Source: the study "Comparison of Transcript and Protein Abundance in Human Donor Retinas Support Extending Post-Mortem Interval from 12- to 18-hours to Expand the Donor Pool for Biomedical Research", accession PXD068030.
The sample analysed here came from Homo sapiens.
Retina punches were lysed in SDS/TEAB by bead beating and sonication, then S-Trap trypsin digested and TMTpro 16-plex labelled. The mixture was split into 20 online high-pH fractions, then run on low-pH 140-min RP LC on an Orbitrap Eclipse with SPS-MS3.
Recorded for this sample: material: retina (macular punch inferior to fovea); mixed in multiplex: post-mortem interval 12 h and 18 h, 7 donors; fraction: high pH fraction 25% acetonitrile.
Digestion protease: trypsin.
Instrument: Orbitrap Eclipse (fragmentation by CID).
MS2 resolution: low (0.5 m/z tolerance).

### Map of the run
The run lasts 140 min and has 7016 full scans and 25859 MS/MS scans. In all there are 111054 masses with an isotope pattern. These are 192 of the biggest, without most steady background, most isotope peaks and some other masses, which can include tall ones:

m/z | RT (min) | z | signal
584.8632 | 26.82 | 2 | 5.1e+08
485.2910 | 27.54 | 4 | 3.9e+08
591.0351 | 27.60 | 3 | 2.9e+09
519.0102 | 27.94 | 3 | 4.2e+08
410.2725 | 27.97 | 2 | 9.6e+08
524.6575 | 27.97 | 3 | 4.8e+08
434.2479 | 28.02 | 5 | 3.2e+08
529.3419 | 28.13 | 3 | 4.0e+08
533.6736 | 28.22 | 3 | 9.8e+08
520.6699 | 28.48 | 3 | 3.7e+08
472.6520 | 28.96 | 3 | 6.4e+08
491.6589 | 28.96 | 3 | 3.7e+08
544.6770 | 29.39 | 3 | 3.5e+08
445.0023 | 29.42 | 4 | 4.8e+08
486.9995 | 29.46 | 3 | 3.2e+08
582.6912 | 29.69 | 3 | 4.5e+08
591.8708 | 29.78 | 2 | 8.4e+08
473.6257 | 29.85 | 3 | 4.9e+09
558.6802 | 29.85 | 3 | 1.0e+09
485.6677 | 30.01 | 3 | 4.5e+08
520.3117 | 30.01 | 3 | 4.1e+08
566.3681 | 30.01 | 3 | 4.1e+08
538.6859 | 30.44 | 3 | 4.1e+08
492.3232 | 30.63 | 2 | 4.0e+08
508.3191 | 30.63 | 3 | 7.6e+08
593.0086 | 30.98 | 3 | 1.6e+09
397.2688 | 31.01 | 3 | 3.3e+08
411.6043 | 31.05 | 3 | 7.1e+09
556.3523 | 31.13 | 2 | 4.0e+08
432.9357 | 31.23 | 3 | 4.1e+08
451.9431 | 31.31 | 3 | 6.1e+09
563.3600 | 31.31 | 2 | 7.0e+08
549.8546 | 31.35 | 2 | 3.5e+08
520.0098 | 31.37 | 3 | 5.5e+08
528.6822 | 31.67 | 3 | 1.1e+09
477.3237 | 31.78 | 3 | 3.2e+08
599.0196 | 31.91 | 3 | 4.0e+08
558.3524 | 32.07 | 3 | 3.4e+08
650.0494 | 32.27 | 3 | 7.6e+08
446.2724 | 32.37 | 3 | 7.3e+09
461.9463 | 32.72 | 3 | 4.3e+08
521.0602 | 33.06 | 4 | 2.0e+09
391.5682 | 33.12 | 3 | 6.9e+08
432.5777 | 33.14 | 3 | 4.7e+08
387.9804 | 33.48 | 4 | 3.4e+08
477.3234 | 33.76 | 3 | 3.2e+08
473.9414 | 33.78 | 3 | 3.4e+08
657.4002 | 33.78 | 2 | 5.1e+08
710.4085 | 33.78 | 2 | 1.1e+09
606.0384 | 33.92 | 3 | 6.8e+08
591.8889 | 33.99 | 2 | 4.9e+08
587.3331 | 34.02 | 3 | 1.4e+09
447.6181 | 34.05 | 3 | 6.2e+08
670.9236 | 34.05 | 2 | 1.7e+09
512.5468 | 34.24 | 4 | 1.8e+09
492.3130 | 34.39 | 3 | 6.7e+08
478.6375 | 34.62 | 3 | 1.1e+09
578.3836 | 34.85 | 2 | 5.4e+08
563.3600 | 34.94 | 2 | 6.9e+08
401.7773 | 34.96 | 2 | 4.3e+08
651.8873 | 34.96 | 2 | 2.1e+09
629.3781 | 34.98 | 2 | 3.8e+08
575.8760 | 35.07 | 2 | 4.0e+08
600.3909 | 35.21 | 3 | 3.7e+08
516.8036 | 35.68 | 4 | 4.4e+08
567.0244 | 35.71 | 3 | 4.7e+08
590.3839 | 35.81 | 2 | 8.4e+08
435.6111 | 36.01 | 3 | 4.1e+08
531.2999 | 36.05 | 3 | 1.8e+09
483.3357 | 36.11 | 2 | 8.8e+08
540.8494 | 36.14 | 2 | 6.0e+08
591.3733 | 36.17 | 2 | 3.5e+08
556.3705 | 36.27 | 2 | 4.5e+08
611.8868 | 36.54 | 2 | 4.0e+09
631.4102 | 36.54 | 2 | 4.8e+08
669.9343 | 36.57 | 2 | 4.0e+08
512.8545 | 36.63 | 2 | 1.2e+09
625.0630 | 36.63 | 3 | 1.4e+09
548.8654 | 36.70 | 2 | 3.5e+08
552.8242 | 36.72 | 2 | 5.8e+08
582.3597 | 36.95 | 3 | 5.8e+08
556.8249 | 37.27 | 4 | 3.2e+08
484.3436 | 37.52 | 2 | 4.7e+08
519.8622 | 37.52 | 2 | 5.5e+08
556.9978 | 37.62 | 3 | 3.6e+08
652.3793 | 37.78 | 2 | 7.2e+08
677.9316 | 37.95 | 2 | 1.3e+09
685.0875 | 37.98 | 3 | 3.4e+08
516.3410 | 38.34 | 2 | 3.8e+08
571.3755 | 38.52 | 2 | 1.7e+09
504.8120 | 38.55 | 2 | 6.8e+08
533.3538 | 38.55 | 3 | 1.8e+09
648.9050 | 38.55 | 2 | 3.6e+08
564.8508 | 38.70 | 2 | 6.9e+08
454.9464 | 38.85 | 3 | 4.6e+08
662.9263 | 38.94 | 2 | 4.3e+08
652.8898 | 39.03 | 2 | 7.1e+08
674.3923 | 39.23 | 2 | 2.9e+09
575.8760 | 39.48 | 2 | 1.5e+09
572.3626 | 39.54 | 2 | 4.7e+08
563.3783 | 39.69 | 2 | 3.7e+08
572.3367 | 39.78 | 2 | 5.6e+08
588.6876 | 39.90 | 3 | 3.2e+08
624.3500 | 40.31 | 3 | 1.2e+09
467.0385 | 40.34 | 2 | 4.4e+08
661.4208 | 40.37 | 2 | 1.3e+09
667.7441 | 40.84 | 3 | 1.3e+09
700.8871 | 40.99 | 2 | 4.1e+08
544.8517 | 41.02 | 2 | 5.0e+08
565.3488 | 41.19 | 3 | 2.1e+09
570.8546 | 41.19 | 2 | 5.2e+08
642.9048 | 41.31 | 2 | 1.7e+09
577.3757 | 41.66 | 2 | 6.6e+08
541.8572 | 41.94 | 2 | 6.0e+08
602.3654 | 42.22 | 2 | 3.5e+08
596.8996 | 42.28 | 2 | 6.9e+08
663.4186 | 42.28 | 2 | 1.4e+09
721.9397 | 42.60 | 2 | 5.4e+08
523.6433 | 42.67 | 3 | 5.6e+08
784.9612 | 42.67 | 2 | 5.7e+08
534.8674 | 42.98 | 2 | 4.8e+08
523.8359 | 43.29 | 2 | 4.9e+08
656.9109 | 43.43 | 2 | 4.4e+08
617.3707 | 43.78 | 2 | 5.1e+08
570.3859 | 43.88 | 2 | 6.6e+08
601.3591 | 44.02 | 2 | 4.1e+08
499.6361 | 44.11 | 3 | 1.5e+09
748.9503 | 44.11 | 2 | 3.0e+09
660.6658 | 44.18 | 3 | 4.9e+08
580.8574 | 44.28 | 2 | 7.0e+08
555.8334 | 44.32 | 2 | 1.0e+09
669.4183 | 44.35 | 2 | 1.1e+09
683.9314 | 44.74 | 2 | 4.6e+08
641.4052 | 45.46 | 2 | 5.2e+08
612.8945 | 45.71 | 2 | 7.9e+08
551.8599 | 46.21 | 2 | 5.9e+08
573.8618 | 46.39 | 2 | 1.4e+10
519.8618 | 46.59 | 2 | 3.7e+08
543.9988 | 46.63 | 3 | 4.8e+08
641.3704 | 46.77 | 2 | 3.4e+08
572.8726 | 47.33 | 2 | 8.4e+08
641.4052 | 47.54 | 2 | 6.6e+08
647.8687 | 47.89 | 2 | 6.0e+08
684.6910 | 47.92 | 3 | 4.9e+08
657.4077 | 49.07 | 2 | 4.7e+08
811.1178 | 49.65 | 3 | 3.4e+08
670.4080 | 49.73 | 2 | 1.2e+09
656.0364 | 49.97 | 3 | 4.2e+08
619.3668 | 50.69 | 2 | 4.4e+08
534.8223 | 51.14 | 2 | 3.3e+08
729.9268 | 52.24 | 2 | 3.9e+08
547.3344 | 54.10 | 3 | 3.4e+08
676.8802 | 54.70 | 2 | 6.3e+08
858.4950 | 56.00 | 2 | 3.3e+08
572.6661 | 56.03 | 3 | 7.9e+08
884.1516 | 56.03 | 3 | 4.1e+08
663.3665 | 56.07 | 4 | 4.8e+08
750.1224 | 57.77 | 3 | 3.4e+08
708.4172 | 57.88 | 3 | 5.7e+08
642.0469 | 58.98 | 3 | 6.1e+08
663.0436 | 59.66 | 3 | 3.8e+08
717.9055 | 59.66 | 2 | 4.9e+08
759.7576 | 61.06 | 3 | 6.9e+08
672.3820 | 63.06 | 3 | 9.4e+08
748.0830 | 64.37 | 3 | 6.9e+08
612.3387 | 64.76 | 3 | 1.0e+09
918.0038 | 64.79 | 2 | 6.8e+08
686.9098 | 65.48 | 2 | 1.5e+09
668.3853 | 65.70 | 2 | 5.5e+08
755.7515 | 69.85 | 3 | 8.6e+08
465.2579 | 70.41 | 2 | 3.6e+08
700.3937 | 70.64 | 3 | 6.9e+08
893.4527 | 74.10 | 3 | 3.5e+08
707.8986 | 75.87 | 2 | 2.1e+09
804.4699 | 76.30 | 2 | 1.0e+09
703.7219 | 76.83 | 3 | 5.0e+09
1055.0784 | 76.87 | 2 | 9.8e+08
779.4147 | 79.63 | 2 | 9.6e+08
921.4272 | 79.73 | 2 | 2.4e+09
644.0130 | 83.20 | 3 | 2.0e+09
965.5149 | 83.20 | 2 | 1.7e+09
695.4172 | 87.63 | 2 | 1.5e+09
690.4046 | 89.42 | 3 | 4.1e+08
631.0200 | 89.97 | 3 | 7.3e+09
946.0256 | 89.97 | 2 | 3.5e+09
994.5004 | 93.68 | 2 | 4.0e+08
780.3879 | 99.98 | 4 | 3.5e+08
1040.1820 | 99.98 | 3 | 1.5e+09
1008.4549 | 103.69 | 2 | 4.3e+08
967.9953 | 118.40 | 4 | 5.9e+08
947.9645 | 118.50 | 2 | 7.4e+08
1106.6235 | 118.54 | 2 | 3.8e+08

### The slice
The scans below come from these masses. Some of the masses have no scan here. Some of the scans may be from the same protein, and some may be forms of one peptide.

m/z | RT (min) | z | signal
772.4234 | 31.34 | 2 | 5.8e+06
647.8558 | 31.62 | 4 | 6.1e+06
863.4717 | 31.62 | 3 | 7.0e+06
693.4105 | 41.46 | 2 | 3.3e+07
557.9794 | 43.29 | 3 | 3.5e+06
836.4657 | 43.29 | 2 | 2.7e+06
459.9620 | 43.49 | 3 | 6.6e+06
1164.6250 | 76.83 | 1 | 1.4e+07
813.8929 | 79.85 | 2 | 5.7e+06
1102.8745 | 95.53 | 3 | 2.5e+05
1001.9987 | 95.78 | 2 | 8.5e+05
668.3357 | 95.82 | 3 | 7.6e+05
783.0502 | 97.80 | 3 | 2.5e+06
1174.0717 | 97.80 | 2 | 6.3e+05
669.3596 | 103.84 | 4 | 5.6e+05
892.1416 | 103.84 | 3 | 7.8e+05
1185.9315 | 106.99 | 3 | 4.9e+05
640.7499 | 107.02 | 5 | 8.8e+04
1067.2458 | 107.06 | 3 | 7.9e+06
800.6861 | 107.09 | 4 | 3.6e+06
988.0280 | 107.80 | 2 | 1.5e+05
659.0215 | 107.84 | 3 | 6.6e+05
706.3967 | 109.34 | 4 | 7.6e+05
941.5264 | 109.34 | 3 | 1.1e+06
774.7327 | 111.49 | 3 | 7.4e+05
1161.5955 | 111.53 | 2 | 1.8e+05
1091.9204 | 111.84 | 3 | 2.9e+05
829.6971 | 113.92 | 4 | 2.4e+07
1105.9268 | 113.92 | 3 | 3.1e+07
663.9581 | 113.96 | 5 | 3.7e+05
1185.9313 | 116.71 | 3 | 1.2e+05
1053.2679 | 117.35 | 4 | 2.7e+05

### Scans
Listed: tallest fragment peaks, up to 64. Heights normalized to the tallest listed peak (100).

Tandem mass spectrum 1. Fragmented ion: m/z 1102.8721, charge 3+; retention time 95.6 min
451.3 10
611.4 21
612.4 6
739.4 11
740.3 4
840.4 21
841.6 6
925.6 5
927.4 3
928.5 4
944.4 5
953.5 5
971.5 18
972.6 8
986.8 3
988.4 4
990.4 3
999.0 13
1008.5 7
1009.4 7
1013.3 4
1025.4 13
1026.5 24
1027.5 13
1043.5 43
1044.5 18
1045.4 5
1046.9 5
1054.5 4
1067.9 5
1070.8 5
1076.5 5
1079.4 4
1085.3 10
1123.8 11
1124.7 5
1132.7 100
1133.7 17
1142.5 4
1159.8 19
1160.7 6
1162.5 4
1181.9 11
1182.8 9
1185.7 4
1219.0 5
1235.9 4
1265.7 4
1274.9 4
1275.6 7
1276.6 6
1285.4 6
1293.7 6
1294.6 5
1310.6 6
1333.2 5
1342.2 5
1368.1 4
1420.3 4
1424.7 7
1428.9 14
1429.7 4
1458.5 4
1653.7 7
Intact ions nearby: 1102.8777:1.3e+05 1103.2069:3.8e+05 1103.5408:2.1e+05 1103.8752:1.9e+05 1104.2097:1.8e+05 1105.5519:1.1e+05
Suggested sequence: MNTLLANGEVPGLFEGDEYATLMTQC[+57.0215]K[+304.2071]
Confidence: 90%
Source protein: Cytoplasmic dynein 1 heavy chain 1 (DYNC1H1, Q14204)
Matched peaks: 1132.7: y17++, 1043.5: b10+, 1026.5: b10-NH3+ or b19++, 840.4: y4+, 611.4: y2+, 1159.8: b22-H2O++, 1044.5: b10+ isotope, 971.5: y5+, 1428.9: b26++, 999.0: y14++, 739.4: y3+, 1181.9: y18++, 1123.8: y17-H2O++, 451.3: y1+, 972.6: y5+ isotope, 1310.6: b13+, 1293.7: b13-NH3+, 612.4: y2+ isotope, 841.6: y4+ isotope, 953.5: y5-H2O+, 1294.6: b13-NH3+ isotope, 925.6: y13++, 944.4: b9+, 1185.7: y7+, 927.4: b9-NH3+

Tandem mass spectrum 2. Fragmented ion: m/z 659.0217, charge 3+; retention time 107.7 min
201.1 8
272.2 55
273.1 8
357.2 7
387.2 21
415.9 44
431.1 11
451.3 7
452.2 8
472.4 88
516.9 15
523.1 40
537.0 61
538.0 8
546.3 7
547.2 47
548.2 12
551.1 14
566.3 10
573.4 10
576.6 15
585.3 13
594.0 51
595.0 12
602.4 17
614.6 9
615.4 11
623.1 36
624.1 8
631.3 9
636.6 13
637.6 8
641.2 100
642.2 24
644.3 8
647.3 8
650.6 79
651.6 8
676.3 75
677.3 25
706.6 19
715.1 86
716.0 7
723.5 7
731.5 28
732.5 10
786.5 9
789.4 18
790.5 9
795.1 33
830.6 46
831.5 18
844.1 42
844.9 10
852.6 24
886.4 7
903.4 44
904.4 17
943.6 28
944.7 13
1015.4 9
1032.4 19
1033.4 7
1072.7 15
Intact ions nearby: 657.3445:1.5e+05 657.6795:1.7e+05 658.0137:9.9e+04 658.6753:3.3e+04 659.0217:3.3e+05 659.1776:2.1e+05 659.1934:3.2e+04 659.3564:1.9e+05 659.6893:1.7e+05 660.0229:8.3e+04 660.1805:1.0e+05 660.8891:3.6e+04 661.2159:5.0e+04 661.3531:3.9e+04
Suggested sequence: [+304.2071]-LLAEVIENLEC[+57.0215]DPR
Confidence: 99%
Source protein: m7GpppX diphosphatase (DCPS, Q96C86)
Matched peaks: 472.4: b6++, 715.1: b10++, 650.6: b9++, 676.3: y5+, 537.0: b7++, 272.2: y2+, 594.0: b8++, 547.2: y4+, 830.6: b5+, 415.9: b5++, 903.4: y7+, 623.1: y10++, 795.1: b11++, 731.5: b4+, 943.6: b6+, 677.3: y5+ isotope, 852.6: b12++, 387.2: y3+, 1032.4: y8+, 831.5: b5+ isotope, 789.4: y6+, 904.4: y7+ isotope, 602.4: b3+, 1072.7: b7+, 516.9: y8++, 944.7: b6+ isotope, 548.2: y4+ isotope, 732.5: b4+ isotope, 573.4: y9++, 1015.4: y8-NH3+, 790.5: y6+ isotope, 452.2: y7++, 1033.4: y8+ isotope, 886.4: y7-NH3+

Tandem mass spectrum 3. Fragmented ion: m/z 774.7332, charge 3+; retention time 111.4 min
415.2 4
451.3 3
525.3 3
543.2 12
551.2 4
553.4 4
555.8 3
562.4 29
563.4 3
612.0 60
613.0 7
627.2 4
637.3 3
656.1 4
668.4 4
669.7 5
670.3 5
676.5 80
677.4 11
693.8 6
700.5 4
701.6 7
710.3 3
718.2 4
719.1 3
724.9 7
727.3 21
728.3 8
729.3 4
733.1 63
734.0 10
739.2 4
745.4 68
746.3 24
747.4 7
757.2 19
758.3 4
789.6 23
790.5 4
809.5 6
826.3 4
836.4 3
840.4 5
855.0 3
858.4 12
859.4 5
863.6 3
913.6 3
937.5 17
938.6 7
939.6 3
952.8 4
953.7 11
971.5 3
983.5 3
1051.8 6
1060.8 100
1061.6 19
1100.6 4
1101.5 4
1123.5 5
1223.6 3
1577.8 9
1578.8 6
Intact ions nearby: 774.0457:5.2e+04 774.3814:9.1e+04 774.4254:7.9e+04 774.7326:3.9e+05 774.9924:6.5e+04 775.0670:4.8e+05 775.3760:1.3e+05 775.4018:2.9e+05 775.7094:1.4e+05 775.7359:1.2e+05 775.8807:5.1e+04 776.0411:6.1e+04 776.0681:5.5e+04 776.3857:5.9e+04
Suggested sequence: [+304.2071]-EEFVQWVELLPDTQTPS
Confidence: 99%
Source protein: Cytoplasmic dynein 1 heavy chain 1 (DYNC1H1, Q14204)
Matched peaks: 1060.8: b15++, 676.5: b8++, 745.4: y7+, 733.1: b9++, 612.0: b7++, 562.4: b6++, 746.3: y7+ isotope, 789.6: b10++, 727.3: y7-H2O+, 937.5: b5+, 858.4: y8+, 1577.8: b10+, 728.3: y7-H2O+ isotope, 938.6: b5+ isotope, 1578.8: b10+ isotope, 809.5: b4+, 840.4: y8-H2O+, 1123.5: b6+, 859.4: y8+ isotope, 415.2: y4-NH3+, 1100.6: y10+, 971.5: y9+, 710.3: b3+

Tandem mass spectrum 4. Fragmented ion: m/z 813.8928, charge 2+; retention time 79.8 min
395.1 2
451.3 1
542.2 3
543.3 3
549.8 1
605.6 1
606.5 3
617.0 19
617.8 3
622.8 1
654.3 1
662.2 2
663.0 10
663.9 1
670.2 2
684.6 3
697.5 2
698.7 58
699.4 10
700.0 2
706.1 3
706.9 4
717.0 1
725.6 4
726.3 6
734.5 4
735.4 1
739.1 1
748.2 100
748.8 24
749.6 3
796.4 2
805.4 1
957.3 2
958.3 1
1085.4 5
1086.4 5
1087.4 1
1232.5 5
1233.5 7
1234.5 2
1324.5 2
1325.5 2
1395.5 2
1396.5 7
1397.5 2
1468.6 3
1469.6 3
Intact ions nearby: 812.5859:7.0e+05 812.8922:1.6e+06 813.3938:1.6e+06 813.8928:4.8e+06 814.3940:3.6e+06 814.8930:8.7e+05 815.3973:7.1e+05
Suggested sequence: [+304.2071]-YTDC[+57.0215]LQFYVN
Confidence: 85%
Source protein: Reticulon-1 (RTN1, Q16799)
Matched peaks: 1085.4: b6+, 1232.5: b7+, 542.2: y4+, 1395.5: b8+, 395.1: y3+

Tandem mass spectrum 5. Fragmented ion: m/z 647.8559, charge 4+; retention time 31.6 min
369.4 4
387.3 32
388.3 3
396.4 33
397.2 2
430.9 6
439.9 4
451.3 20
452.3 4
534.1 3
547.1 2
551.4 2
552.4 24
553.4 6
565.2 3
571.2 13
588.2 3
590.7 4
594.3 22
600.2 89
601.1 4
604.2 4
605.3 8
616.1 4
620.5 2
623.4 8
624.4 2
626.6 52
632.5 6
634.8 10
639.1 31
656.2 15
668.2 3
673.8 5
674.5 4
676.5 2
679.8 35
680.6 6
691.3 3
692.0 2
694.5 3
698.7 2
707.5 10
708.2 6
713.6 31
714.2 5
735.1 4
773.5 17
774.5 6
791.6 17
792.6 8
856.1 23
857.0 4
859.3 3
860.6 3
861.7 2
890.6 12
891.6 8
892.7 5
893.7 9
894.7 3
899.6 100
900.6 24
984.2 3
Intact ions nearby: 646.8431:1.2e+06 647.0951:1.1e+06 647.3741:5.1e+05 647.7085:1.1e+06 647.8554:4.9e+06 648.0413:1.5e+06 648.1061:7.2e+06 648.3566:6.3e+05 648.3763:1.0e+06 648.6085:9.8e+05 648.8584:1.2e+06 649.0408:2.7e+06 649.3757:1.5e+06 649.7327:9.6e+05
Suggested sequence: [+304.2071]-K[+304.2071]PEEDSSSNQSPAATK[+304.2071]
Confidence: 99%
Source protein: Reticulon-1 (RTN1, Q16799)
Matched peaks: 899.6: b11++, 396.4: y5++, 552.4: y2+, 856.1: b10++, 451.3: y1+, 791.6: y5+, 773.5: y5-H2O+, 890.6: b11-H2O++, 792.6: y5+ isotope, 623.4: y3+, 553.4: y2+ isotope, 452.3: y1+ isotope, 694.5: y4+, 676.5: y4-H2O+, 624.4: y3+ isotope

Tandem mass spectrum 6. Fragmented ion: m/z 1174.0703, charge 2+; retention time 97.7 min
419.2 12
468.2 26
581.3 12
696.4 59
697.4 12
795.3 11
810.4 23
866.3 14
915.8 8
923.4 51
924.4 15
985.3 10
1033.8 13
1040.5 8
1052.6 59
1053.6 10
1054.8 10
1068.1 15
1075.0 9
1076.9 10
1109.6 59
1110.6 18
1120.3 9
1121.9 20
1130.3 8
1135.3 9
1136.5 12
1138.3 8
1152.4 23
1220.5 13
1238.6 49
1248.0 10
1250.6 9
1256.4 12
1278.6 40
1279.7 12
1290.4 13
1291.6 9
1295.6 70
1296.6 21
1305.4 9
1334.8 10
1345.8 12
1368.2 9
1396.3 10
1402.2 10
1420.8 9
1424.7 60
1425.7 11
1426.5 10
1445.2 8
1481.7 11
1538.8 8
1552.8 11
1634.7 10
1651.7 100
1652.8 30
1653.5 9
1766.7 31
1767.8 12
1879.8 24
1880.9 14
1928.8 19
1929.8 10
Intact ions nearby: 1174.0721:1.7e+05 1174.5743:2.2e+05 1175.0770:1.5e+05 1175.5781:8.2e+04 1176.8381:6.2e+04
Suggested sequence: [+304.2071]-YIDNIEGEWGAFNDIMR
Confidence: 99%
Source protein: Cytoplasmic dynein 1 heavy chain 1 (DYNC1H1, Q14204)
Matched peaks: 1651.7: y14+, 1295.6: y11+, 1424.7: y12+ or b9+, 1052.6: b6+, 1109.6: b7+ or y9+, 696.4: b3+, 923.4: y8+, 1238.6: y10+ or b8+, 1766.7: y15+, 1652.8: y14+ isotope, 468.2: b1+, 1879.8: y16+, 810.4: b4+, 1296.6: y11+ isotope, 1928.8: b14+, 924.4: y8+ isotope, 866.3: y7+, 1880.9: y16+ isotope, 1220.5: b8-H2O+ or y10-H2O+, 419.2: y3+, 581.3: b2+, 1767.8: y15+ isotope, 697.4: b3+ isotope, 1481.7: b10+, 1552.8: b11+, 795.3: y6+, 1634.7: y14-NH3+, 1929.8: b14+ isotope, 1053.6: b6+ isotope

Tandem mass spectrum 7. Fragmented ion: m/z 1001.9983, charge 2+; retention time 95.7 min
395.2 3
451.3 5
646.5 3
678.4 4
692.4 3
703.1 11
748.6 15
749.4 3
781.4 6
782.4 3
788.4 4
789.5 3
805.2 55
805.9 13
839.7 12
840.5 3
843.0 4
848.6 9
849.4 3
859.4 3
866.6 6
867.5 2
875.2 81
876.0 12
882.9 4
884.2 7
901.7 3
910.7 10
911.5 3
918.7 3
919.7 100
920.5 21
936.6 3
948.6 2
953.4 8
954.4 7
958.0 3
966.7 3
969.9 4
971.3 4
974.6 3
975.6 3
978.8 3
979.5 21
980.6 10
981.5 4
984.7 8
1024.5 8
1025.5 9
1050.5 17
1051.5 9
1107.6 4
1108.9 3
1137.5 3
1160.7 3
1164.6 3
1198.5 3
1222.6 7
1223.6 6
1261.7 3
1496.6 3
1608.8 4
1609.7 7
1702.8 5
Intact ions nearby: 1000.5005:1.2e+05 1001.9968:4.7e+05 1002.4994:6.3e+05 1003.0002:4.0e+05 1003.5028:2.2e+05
Suggested sequence: [+304.2071]-NQMSTIAGDC[+57.0215]LLSAAF
Confidence: 90%
Source protein: Cytoplasmic dynein 1 heavy chain 1 (DYNC1H1, Q14204)
Matched peaks: 979.5: b6+, 1050.5: b7+, 980.6: b6+ isotope, 1051.5: b7+ isotope, 953.4: y9+, 1024.5: y10+, 1222.6: b9+, 866.6: b5+, 781.4: y7+, 1223.6: b9+ isotope, 678.4: b3+, 1608.8: b12+, 1107.6: b8+, 395.2: y4+, 1137.5: y11+, 782.4: y7+ isotope, 867.5: b5+ isotope

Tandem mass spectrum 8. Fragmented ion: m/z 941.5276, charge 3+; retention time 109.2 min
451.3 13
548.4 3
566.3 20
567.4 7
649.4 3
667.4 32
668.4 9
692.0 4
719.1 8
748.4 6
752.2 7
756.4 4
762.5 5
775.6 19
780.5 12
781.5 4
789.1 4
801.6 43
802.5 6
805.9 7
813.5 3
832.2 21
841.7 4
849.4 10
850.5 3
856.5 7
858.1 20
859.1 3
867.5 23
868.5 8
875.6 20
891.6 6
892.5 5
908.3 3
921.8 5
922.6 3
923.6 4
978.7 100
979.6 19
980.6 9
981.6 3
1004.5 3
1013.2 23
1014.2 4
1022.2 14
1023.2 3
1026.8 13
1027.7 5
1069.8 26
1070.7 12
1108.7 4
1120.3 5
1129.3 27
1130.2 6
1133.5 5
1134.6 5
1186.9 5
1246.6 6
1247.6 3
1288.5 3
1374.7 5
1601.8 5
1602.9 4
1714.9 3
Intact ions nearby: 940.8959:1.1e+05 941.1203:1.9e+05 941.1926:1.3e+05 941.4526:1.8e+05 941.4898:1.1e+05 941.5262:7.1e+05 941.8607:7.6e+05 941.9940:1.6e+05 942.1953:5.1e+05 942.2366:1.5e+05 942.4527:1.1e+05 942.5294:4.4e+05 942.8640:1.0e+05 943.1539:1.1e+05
Suggested sequence: [+304.2071]-LQEEEAELQQVLQLSLTDK[+304.2071]
Confidence: 99%
Source protein: Ankyrin repeat domain-containing protein 13A (ANKRD13A, Q8IZ07)
Matched peaks: 978.7: b14++, 801.6: b11++, 667.4: y3+, 1129.3: b17++, 1069.8: b16-H2O++, 867.5: y5+, 1013.2: b15-H2O++, 566.3: y2+, 858.1: b12++, 1022.2: b15++, 451.3: y1+, 780.5: y4+, 980.6: y6+, 668.4: y3+ isotope, 868.5: y5+ isotope, 567.4: y2+ isotope, 1246.6: b8+, 1133.5: b7+, 1374.7: b9+, 762.5: y4-H2O+, 1601.8: b11+, 1186.9: b18++, 1108.7: y7+, 781.5: y4+ isotope, 789.1: y11++, 1602.9: b11+ isotope, 981.6: y6+ isotope, 1004.5: b6+, 1714.9: b12+, 1247.6: b8+ isotope, 548.4: y2-H2O+, 649.4: y3-H2O+

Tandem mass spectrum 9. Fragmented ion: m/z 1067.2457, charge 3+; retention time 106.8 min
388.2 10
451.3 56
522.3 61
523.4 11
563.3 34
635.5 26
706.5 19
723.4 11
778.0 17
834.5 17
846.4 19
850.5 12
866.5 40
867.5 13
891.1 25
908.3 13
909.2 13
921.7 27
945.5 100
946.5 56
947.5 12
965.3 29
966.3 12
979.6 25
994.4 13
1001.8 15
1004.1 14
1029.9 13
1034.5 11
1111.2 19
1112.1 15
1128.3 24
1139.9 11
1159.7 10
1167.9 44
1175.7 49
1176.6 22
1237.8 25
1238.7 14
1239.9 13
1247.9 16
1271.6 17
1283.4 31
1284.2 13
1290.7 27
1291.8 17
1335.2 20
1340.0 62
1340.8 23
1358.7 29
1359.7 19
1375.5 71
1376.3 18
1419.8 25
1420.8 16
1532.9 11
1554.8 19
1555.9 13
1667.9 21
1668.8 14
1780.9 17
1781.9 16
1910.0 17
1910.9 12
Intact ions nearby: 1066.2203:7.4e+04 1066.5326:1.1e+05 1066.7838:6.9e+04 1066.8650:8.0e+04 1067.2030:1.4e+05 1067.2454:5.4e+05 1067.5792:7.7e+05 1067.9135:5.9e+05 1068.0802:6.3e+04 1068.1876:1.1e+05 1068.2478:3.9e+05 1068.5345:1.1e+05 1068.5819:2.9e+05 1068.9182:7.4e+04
Suggested sequence: [+304.2071]-EEPWVDPNSPVLLEDPVLC[+57.0215]ALAK[+304.2071]
Confidence: 99%
Source protein: Aldo-keto reductase family 1 member C1 (AKR1C1, Q04828) (or a close relative)
Matched peaks: 945.5: b5+, 1375.5: b22++, 1340.0: b21++, 522.3: y2+, 946.5: b5+ isotope, 451.3: y1+, 1175.7: y8+, 1167.9: b18++, 866.5: y5+, 563.3: b2+, 1283.4: b20++, 965.3: y15++, 1358.7: b9+, 1290.7: y9+, 921.7: y14++, 635.5: y3+, 1419.8: y10+, 891.1: b13++, 979.6: y6+, 1128.3: y18++, 1176.6: y8+ isotope, 1667.9: b12+, 706.5: y4+, 1111.2: b17++, 1359.7: b9+ isotope, 1554.8: b11+, 846.4: b4+, 1291.8: y9+ isotope, 1271.6: b8+, 778.0: b11++, 834.5: b12++, 1910.0: b14+, 1780.9: b13+, 1247.9: b19++, 1420.8: y10+ isotope, 1781.9: b13+ isotope, 1004.1: b15-H2O++, 1668.8: b12+ isotope, 1555.9: b11+ isotope, 867.5: y5+ isotope, 1910.9: b14+ isotope, 1532.9: y11+, 523.4: y2+ isotope

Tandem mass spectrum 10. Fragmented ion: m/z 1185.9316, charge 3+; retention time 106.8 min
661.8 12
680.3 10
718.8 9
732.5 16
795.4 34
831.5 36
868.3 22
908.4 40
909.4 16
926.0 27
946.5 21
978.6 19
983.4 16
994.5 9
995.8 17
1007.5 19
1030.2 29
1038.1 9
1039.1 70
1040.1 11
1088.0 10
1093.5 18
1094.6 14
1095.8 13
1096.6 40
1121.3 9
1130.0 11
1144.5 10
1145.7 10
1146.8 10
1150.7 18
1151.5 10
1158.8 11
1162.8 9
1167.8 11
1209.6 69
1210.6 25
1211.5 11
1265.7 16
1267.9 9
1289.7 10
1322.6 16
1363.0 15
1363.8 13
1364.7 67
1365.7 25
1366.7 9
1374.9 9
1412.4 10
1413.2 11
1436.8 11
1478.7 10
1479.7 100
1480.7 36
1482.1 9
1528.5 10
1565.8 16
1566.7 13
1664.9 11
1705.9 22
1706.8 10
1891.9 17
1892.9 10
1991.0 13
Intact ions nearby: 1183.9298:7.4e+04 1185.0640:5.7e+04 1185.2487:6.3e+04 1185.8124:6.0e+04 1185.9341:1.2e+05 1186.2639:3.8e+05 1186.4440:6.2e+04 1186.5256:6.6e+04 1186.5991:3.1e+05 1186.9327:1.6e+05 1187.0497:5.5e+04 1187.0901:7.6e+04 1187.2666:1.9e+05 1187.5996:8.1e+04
Suggested sequence: [+304.2071]-QWIVFDGDVDPEWVENLN[+0.9840]SVLDDNK[+304.2071]
Confidence: 95%
Source protein: Cytoplasmic dynein 1 heavy chain 1 (DYNC1H1, Q14204)
Matched peaks: 1479.7: b10+, 1039.1: y15++, 1209.6: y8+, 1364.7: b9+, 1096.6: y16++, 908.4: y5+, 1480.7: b10+ isotope, 831.5: b4+, 795.4: y4+, 1030.2: y15-H2O++, 926.0: y13++, 1210.6: y8+ isotope, 1365.7: b9+ isotope, 1705.9: b12+, 946.5: b13++, 978.6: b5+, 1007.5: y6+, 1093.5: b6+, 1150.7: b7+, 1891.9: b13+, 1322.6: y9+, 1565.8: y11+, 909.4: y5+ isotope, 732.5: b3+, 1265.7: b8+, 1363.0: y21++, 1094.6: y7+, 1566.7: y11+ isotope, 1991.0: b14+, 661.8: y9++, 1664.9: y12+, 1436.8: y10+, 1706.8: b12+ isotope, 1151.5: b7+ isotope, 1289.7: y20++, 1892.9: b13+ isotope, 680.3: y3+

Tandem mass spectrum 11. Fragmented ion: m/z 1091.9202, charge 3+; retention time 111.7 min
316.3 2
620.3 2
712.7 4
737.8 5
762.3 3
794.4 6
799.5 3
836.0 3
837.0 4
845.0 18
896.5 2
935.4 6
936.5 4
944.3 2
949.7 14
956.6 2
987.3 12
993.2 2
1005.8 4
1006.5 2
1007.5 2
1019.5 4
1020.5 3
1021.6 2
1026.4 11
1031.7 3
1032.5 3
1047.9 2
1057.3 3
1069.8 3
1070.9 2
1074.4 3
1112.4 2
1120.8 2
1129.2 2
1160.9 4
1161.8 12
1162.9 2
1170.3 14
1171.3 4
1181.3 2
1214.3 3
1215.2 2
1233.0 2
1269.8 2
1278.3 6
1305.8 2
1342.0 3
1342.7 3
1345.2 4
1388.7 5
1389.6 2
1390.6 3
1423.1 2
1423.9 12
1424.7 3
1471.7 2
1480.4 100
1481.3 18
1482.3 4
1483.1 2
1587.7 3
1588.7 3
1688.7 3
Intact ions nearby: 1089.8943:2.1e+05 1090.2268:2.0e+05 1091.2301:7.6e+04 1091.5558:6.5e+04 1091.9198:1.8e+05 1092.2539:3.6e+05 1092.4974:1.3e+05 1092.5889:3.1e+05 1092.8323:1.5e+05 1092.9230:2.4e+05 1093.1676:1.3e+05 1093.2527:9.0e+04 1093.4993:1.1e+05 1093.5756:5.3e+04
Suggested sequence: [+304.2071]-K[+304.2071]VEETDIVMQEVETVSQQYLPLS
Confidence: 99%
Source protein: Cytoplasmic dynein 1 heavy chain 1 (DYNC1H1, Q14204)
Matched peaks: 1170.3: b15++, 1423.9: b7+, 935.4: y8+, 737.8: b1+, 936.5: y8+ isotope, 1005.8: b12++, 712.7: b7++, 762.3: b8++, 1424.7: b7+ isotope, 1342.0: b18++, 316.3: y3+, 1120.8: b14++

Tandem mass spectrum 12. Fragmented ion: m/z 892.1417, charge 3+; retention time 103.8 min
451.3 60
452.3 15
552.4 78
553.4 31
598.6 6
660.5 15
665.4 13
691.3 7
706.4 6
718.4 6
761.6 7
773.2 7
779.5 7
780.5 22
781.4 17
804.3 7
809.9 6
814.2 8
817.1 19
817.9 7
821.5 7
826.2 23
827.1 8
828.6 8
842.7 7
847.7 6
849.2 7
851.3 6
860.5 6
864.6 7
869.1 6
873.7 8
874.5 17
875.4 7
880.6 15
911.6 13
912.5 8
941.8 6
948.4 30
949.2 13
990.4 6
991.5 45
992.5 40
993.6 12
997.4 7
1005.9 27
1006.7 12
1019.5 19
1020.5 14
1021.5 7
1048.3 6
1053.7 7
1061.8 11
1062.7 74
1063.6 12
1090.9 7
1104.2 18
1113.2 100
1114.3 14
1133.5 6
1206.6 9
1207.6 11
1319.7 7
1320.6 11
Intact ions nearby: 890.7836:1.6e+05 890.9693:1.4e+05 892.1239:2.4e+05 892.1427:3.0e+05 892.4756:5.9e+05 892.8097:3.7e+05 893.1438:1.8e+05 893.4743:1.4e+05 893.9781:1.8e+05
Suggested sequence: [+304.2071]-SSVQDAVSQLDSELMDITK[+304.2071]
Confidence: 99%
Source protein: Nuclear pore complex protein Nup155 (NUP155, O75694)
Matched peaks: 552.4: y2+, 451.3: y1+, 991.5: b7+, 553.4: y2+ isotope, 948.4: b15++, 1005.9: b16++, 826.2: b13++, 780.5: y4+, 817.1: b13-H2O++, 874.5: b6-H2O+, 452.3: y1+ isotope, 660.5: b10++, 911.6: y5+, 665.4: y3+, 1206.6: b9+, 912.5: y5+ isotope, 842.7: y12++, 1319.7: b10+, 821.5: b5+, 761.6: b12++, 706.4: b4+

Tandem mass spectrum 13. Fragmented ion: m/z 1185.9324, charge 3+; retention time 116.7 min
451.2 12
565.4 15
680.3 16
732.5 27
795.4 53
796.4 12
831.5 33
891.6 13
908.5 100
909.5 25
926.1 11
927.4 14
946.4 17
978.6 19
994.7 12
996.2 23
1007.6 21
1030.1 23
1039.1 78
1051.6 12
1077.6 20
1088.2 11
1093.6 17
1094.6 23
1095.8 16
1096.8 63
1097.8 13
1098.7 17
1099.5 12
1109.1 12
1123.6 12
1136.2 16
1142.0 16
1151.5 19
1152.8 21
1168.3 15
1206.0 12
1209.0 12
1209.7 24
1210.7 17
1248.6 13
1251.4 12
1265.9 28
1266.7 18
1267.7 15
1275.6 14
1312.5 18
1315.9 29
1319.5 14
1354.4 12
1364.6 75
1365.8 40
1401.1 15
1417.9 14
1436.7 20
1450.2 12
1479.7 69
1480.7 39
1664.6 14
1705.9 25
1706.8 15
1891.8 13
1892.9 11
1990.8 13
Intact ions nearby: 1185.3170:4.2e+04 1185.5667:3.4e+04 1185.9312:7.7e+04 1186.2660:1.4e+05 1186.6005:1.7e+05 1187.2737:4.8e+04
The same precursor as scan 10, but 10 min later. Recurring here: that scan's y5+, y6+, y7+, y8+, y10+, y13++, y15++ and y16++.
Suggested sequence: [+304.2071]-QWIVFDGDVDPEWVENLN[+0.9840]SVLDDNK[+304.2071]
Confidence: 60%
Next best: [+304.2071]-QWIVFDGDVDPEWVEN[+0.9840]LNSVLDDNK[+304.2071] (prob. 35%)
The fragments leave the site open.
Source protein: Cytoplasmic dynein 1 heavy chain 1 (DYNC1H1, Q14204)
Matched peaks (best match): 908.5: y5+, 1039.1: y15++, 1364.6: b9+, 1479.7: b10+, 1096.8: y16++, 795.4: y4+, 1365.8: b9+ isotope, 1480.7: b10+ isotope, 831.5: b4+, 1315.9: b20-H2O++, 732.5: b3+, 1705.9: b12+, 909.5: y5+ isotope, 1209.7: y8+, 1094.6: y7+, 996.2: b14++, 1030.1: y15-H2O++, 1007.6: y6+, 1077.6: y7-NH3+, 1436.7: y10+, 978.6: b5+, 1093.6: b6+, 946.4: b13++, 1210.7: y8+ isotope, 680.3: y3+, 1095.8: y7+ isotope, 1706.8: b12+ isotope, 565.4: y2+, 1275.6: b19++, 891.6: y5-NH3+, 1891.8: b13+, 1248.6: b8-NH3+, 451.2: y1+, 796.4: y4+ isotope, 1051.6: b15-H2O++, 926.1: y13++, 1892.9: b13+ isotope

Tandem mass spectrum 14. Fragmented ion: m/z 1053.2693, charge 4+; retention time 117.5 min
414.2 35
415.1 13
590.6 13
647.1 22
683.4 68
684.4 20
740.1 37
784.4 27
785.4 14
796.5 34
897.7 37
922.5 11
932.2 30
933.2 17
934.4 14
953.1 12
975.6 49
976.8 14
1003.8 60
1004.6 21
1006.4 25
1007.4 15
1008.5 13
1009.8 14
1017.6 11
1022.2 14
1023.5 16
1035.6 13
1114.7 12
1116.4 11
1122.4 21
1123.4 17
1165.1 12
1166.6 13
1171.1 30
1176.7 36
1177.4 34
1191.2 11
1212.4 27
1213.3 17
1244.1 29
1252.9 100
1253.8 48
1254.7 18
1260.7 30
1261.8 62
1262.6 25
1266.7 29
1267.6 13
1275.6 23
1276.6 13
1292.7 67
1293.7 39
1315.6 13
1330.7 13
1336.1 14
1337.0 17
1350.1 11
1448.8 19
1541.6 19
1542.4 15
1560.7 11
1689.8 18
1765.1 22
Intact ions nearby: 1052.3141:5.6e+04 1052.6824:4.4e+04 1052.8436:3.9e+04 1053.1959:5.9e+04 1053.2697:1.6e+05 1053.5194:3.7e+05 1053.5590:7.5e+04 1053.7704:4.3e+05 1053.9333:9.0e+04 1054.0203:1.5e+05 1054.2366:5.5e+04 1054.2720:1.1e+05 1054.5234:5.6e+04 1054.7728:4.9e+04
Suggested sequence: [+304.2071]-VQADEQFGIWLDSSSPEQTVPYLWSEETPATPIGQ
Confidence: 60%
Source protein: Cytoplasmic dynein 1 heavy chain 1 (DYNC1H1, Q14204), if the peptide is right
Matched peaks: 1252.9: b20-H2O++, 683.4: y7+, 1292.7: b9+, 1261.8: b20++, 975.6: b6+, 1293.7: b9+ isotope, 897.7: b13++, 740.1: b10++, 414.2: y4+, 796.5: b11++, 784.4: y8+, 1212.4: b19++, 1275.6: b9-NH3+, 1122.4: b7+, 684.4: y7+ isotope, 1541.6: b24++, 1689.8: b12-NH3+, 1123.4: b7+ isotope, 976.8: b6+ isotope, 785.4: y8+ isotope, 1315.6: y12+, 1276.6: b9-NH3+ isotope, 415.1: y4+ isotope

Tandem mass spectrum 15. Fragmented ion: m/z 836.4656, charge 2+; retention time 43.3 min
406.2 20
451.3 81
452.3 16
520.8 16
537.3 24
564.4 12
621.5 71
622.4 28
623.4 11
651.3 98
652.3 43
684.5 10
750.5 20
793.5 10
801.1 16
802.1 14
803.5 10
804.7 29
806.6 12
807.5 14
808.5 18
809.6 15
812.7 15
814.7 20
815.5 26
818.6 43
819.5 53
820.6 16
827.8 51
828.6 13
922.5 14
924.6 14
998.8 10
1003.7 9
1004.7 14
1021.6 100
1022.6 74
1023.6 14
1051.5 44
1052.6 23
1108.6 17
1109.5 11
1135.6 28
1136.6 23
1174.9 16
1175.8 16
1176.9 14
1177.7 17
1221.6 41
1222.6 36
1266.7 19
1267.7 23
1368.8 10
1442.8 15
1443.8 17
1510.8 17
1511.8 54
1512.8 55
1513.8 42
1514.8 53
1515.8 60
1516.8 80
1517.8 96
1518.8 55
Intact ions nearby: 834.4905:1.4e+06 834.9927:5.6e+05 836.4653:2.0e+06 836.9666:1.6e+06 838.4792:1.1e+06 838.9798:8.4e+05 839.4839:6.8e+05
Suggested sequence: [+304.2071]-TMNPSSEGLK[+304.2071]
Confidence: 99%
Source protein: Cytoplasmic dynein 1 heavy chain 1 (DYNC1H1, Q14204)
Matched peaks: 1021.6: y7+, 651.3: b3+, 451.3: y1+, 1022.6: y7+ isotope, 621.5: y3+, 827.8: prec-H2O++, 1051.5: b7+, 652.3: b3+ isotope, 1221.6: b9+, 1222.6: b9+ isotope, 1135.6: y8+, 622.4: y3+ isotope, 537.3: b2+, 1136.6: y8+ isotope, 1052.6: b7+ isotope, 750.5: y4+, 406.2: b1+, 1266.7: y9+, 1108.6: b8+, 452.3: y1+ isotope, 922.5: b6+, 924.6: y6+, 564.4: y2+, 1109.5: b8+ isotope

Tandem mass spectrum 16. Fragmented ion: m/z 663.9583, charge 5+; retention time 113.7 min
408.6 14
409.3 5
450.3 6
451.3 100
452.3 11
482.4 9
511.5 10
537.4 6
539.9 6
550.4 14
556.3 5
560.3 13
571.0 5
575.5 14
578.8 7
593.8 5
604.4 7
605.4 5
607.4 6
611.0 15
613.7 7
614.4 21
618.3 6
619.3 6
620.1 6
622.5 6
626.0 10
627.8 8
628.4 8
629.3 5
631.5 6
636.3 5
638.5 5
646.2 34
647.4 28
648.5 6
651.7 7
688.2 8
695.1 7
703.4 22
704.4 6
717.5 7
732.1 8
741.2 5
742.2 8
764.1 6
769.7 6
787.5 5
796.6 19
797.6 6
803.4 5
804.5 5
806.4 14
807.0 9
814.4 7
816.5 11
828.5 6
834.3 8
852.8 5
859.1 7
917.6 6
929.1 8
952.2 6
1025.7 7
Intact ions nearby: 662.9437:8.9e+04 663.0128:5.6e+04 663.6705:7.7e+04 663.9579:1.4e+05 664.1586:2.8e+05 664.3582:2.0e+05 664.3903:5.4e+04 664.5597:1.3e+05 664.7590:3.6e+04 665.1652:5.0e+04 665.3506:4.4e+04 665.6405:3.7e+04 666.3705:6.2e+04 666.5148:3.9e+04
Suggested sequence: [+304.2071]-VAEVLFDAADANAIEEVNLAYENVK[+304.2071]
Confidence: 90%
Source protein: Cytoplasmic dynein 1 heavy chain 1 (DYNC1H1, Q14204)
Matched peaks: 451.3: y1+, 646.2: y3-H2O+, 703.4: b4+, 796.6: b13++, 611.0: b9++, 806.4: y11++, 550.4: y2+, 575.5: b8++, 816.5: b5+, 452.3: y1+ isotope, 482.4: b6++, 627.8: y8++, 604.4: b3+, 704.4: b4+ isotope

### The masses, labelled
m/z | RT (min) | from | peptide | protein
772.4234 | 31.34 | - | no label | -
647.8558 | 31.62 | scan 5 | [+304.2071]-K[+304.2071]PEEDSSSNQSPAATK[+304.2071] | RTN1
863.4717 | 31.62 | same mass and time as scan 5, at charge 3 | [+304.2071]-K[+304.2071]PEEDSSSNQSPAATK[+304.2071] | RTN1
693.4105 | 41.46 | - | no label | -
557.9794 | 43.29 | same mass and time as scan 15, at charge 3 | [+304.2071]-TMNPSSEGLK[+304.2071] | DYNC1H1
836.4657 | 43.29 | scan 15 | [+304.2071]-TMNPSSEGLK[+304.2071] | DYNC1H1
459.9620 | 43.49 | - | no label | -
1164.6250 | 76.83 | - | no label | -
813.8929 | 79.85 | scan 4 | [+304.2071]-YTDC[+57.0215]LQFYVN | RTN1
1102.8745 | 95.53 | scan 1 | MNTLLANGEVPGLFEGDEYATLMTQC[+57.0215]K[+304.2071] | DYNC1H1
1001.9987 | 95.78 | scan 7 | [+304.2071]-NQMSTIAGDC[+57.0215]LLSAAF | DYNC1H1
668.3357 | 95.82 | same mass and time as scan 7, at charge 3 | [+304.2071]-NQMSTIAGDC[+57.0215]LLSAAF | DYNC1H1
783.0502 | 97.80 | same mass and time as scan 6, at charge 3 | [+304.2071]-YIDNIEGEWGAFNDIMR | DYNC1H1
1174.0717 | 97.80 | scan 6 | [+304.2071]-YIDNIEGEWGAFNDIMR | DYNC1H1
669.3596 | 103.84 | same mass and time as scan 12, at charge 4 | [+304.2071]-SSVQDAVSQLDSELMDITK[+304.2071] | NUP155
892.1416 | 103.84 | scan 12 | [+304.2071]-SSVQDAVSQLDSELMDITK[+304.2071] | NUP155
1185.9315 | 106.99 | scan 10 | [+304.2071]-QWIVFDGDVDPEWVENLN[+0.9840]SVLDDNK[+304.2071] | DYNC1H1
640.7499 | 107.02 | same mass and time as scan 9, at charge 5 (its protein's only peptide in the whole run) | [+304.2071]-EEPWVDPNSPVLLEDPVLC[+57.0215]ALAK[+304.2071] | AKR1C1 (or a close relative) (rests on one peptide)
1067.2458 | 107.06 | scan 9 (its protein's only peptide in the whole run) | [+304.2071]-EEPWVDPNSPVLLEDPVLC[+57.0215]ALAK[+304.2071] | AKR1C1 (or a close relative) (rests on one peptide)
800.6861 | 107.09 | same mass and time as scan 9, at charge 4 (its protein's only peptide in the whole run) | [+304.2071]-EEPWVDPNSPVLLEDPVLC[+57.0215]ALAK[+304.2071] | AKR1C1 (or a close relative) (rests on one peptide)
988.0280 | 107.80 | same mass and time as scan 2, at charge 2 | [+304.2071]-LLAEVIENLEC[+57.0215]DPR | DCPS
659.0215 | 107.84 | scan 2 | [+304.2071]-LLAEVIENLEC[+57.0215]DPR | DCPS
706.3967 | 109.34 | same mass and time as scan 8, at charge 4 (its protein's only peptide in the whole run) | [+304.2071]-LQEEEAELQQVLQLSLTDK[+304.2071] | ANKRD13A (rests on one peptide)
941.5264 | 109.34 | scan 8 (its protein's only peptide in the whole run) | [+304.2071]-LQEEEAELQQVLQLSLTDK[+304.2071] | ANKRD13A (rests on one peptide)
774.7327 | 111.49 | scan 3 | [+304.2071]-EEFVQWVELLPDTQTPS | DYNC1H1
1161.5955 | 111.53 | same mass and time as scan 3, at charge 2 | [+304.2071]-EEFVQWVELLPDTQTPS | DYNC1H1
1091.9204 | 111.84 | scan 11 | [+304.2071]-K[+304.2071]VEETDIVMQEVETVSQQYLPLS | DYNC1H1
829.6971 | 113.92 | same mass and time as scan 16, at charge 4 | [+304.2071]-VAEVLFDAADANAIEEVNLAYENVK[+304.2071] | DYNC1H1
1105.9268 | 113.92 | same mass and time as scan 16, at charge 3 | [+304.2071]-VAEVLFDAADANAIEEVNLAYENVK[+304.2071] | DYNC1H1
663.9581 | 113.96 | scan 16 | [+304.2071]-VAEVLFDAADANAIEEVNLAYENVK[+304.2071] | DYNC1H1
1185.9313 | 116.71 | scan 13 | [+304.2071]-QWIVFDGDVDPEWVENLN[+0.9840]SVLDDNK[+304.2071] (site uncertain) | DYNC1H1
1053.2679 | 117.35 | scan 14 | [+304.2071]-VQADEQFGIWLDSSSPEQTVPYLWSEETPATPIGQ (uncertain) | DYNC1H1, if the peptide is right

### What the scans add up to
- Scans 1, 3, 6, 7, 10, 11, 13, 15 and 16: 8 peptides of Cytoplasmic dynein 1 heavy chain 1 (DYNC1H1, Q14204). These scans cover residues 507-531, 1210-1226, 2299-2323, 3008-3034, 3067-3076, 3498-3513, 3783-3805 and 4303-4319 of its 4646 residues. Scan 14 may belong here too.
- Scans 4 and 5: 2 peptides of Reticulon-1 (RTN1, Q16799). These scans cover residues 553-568 and 675-684 of its 776 residues.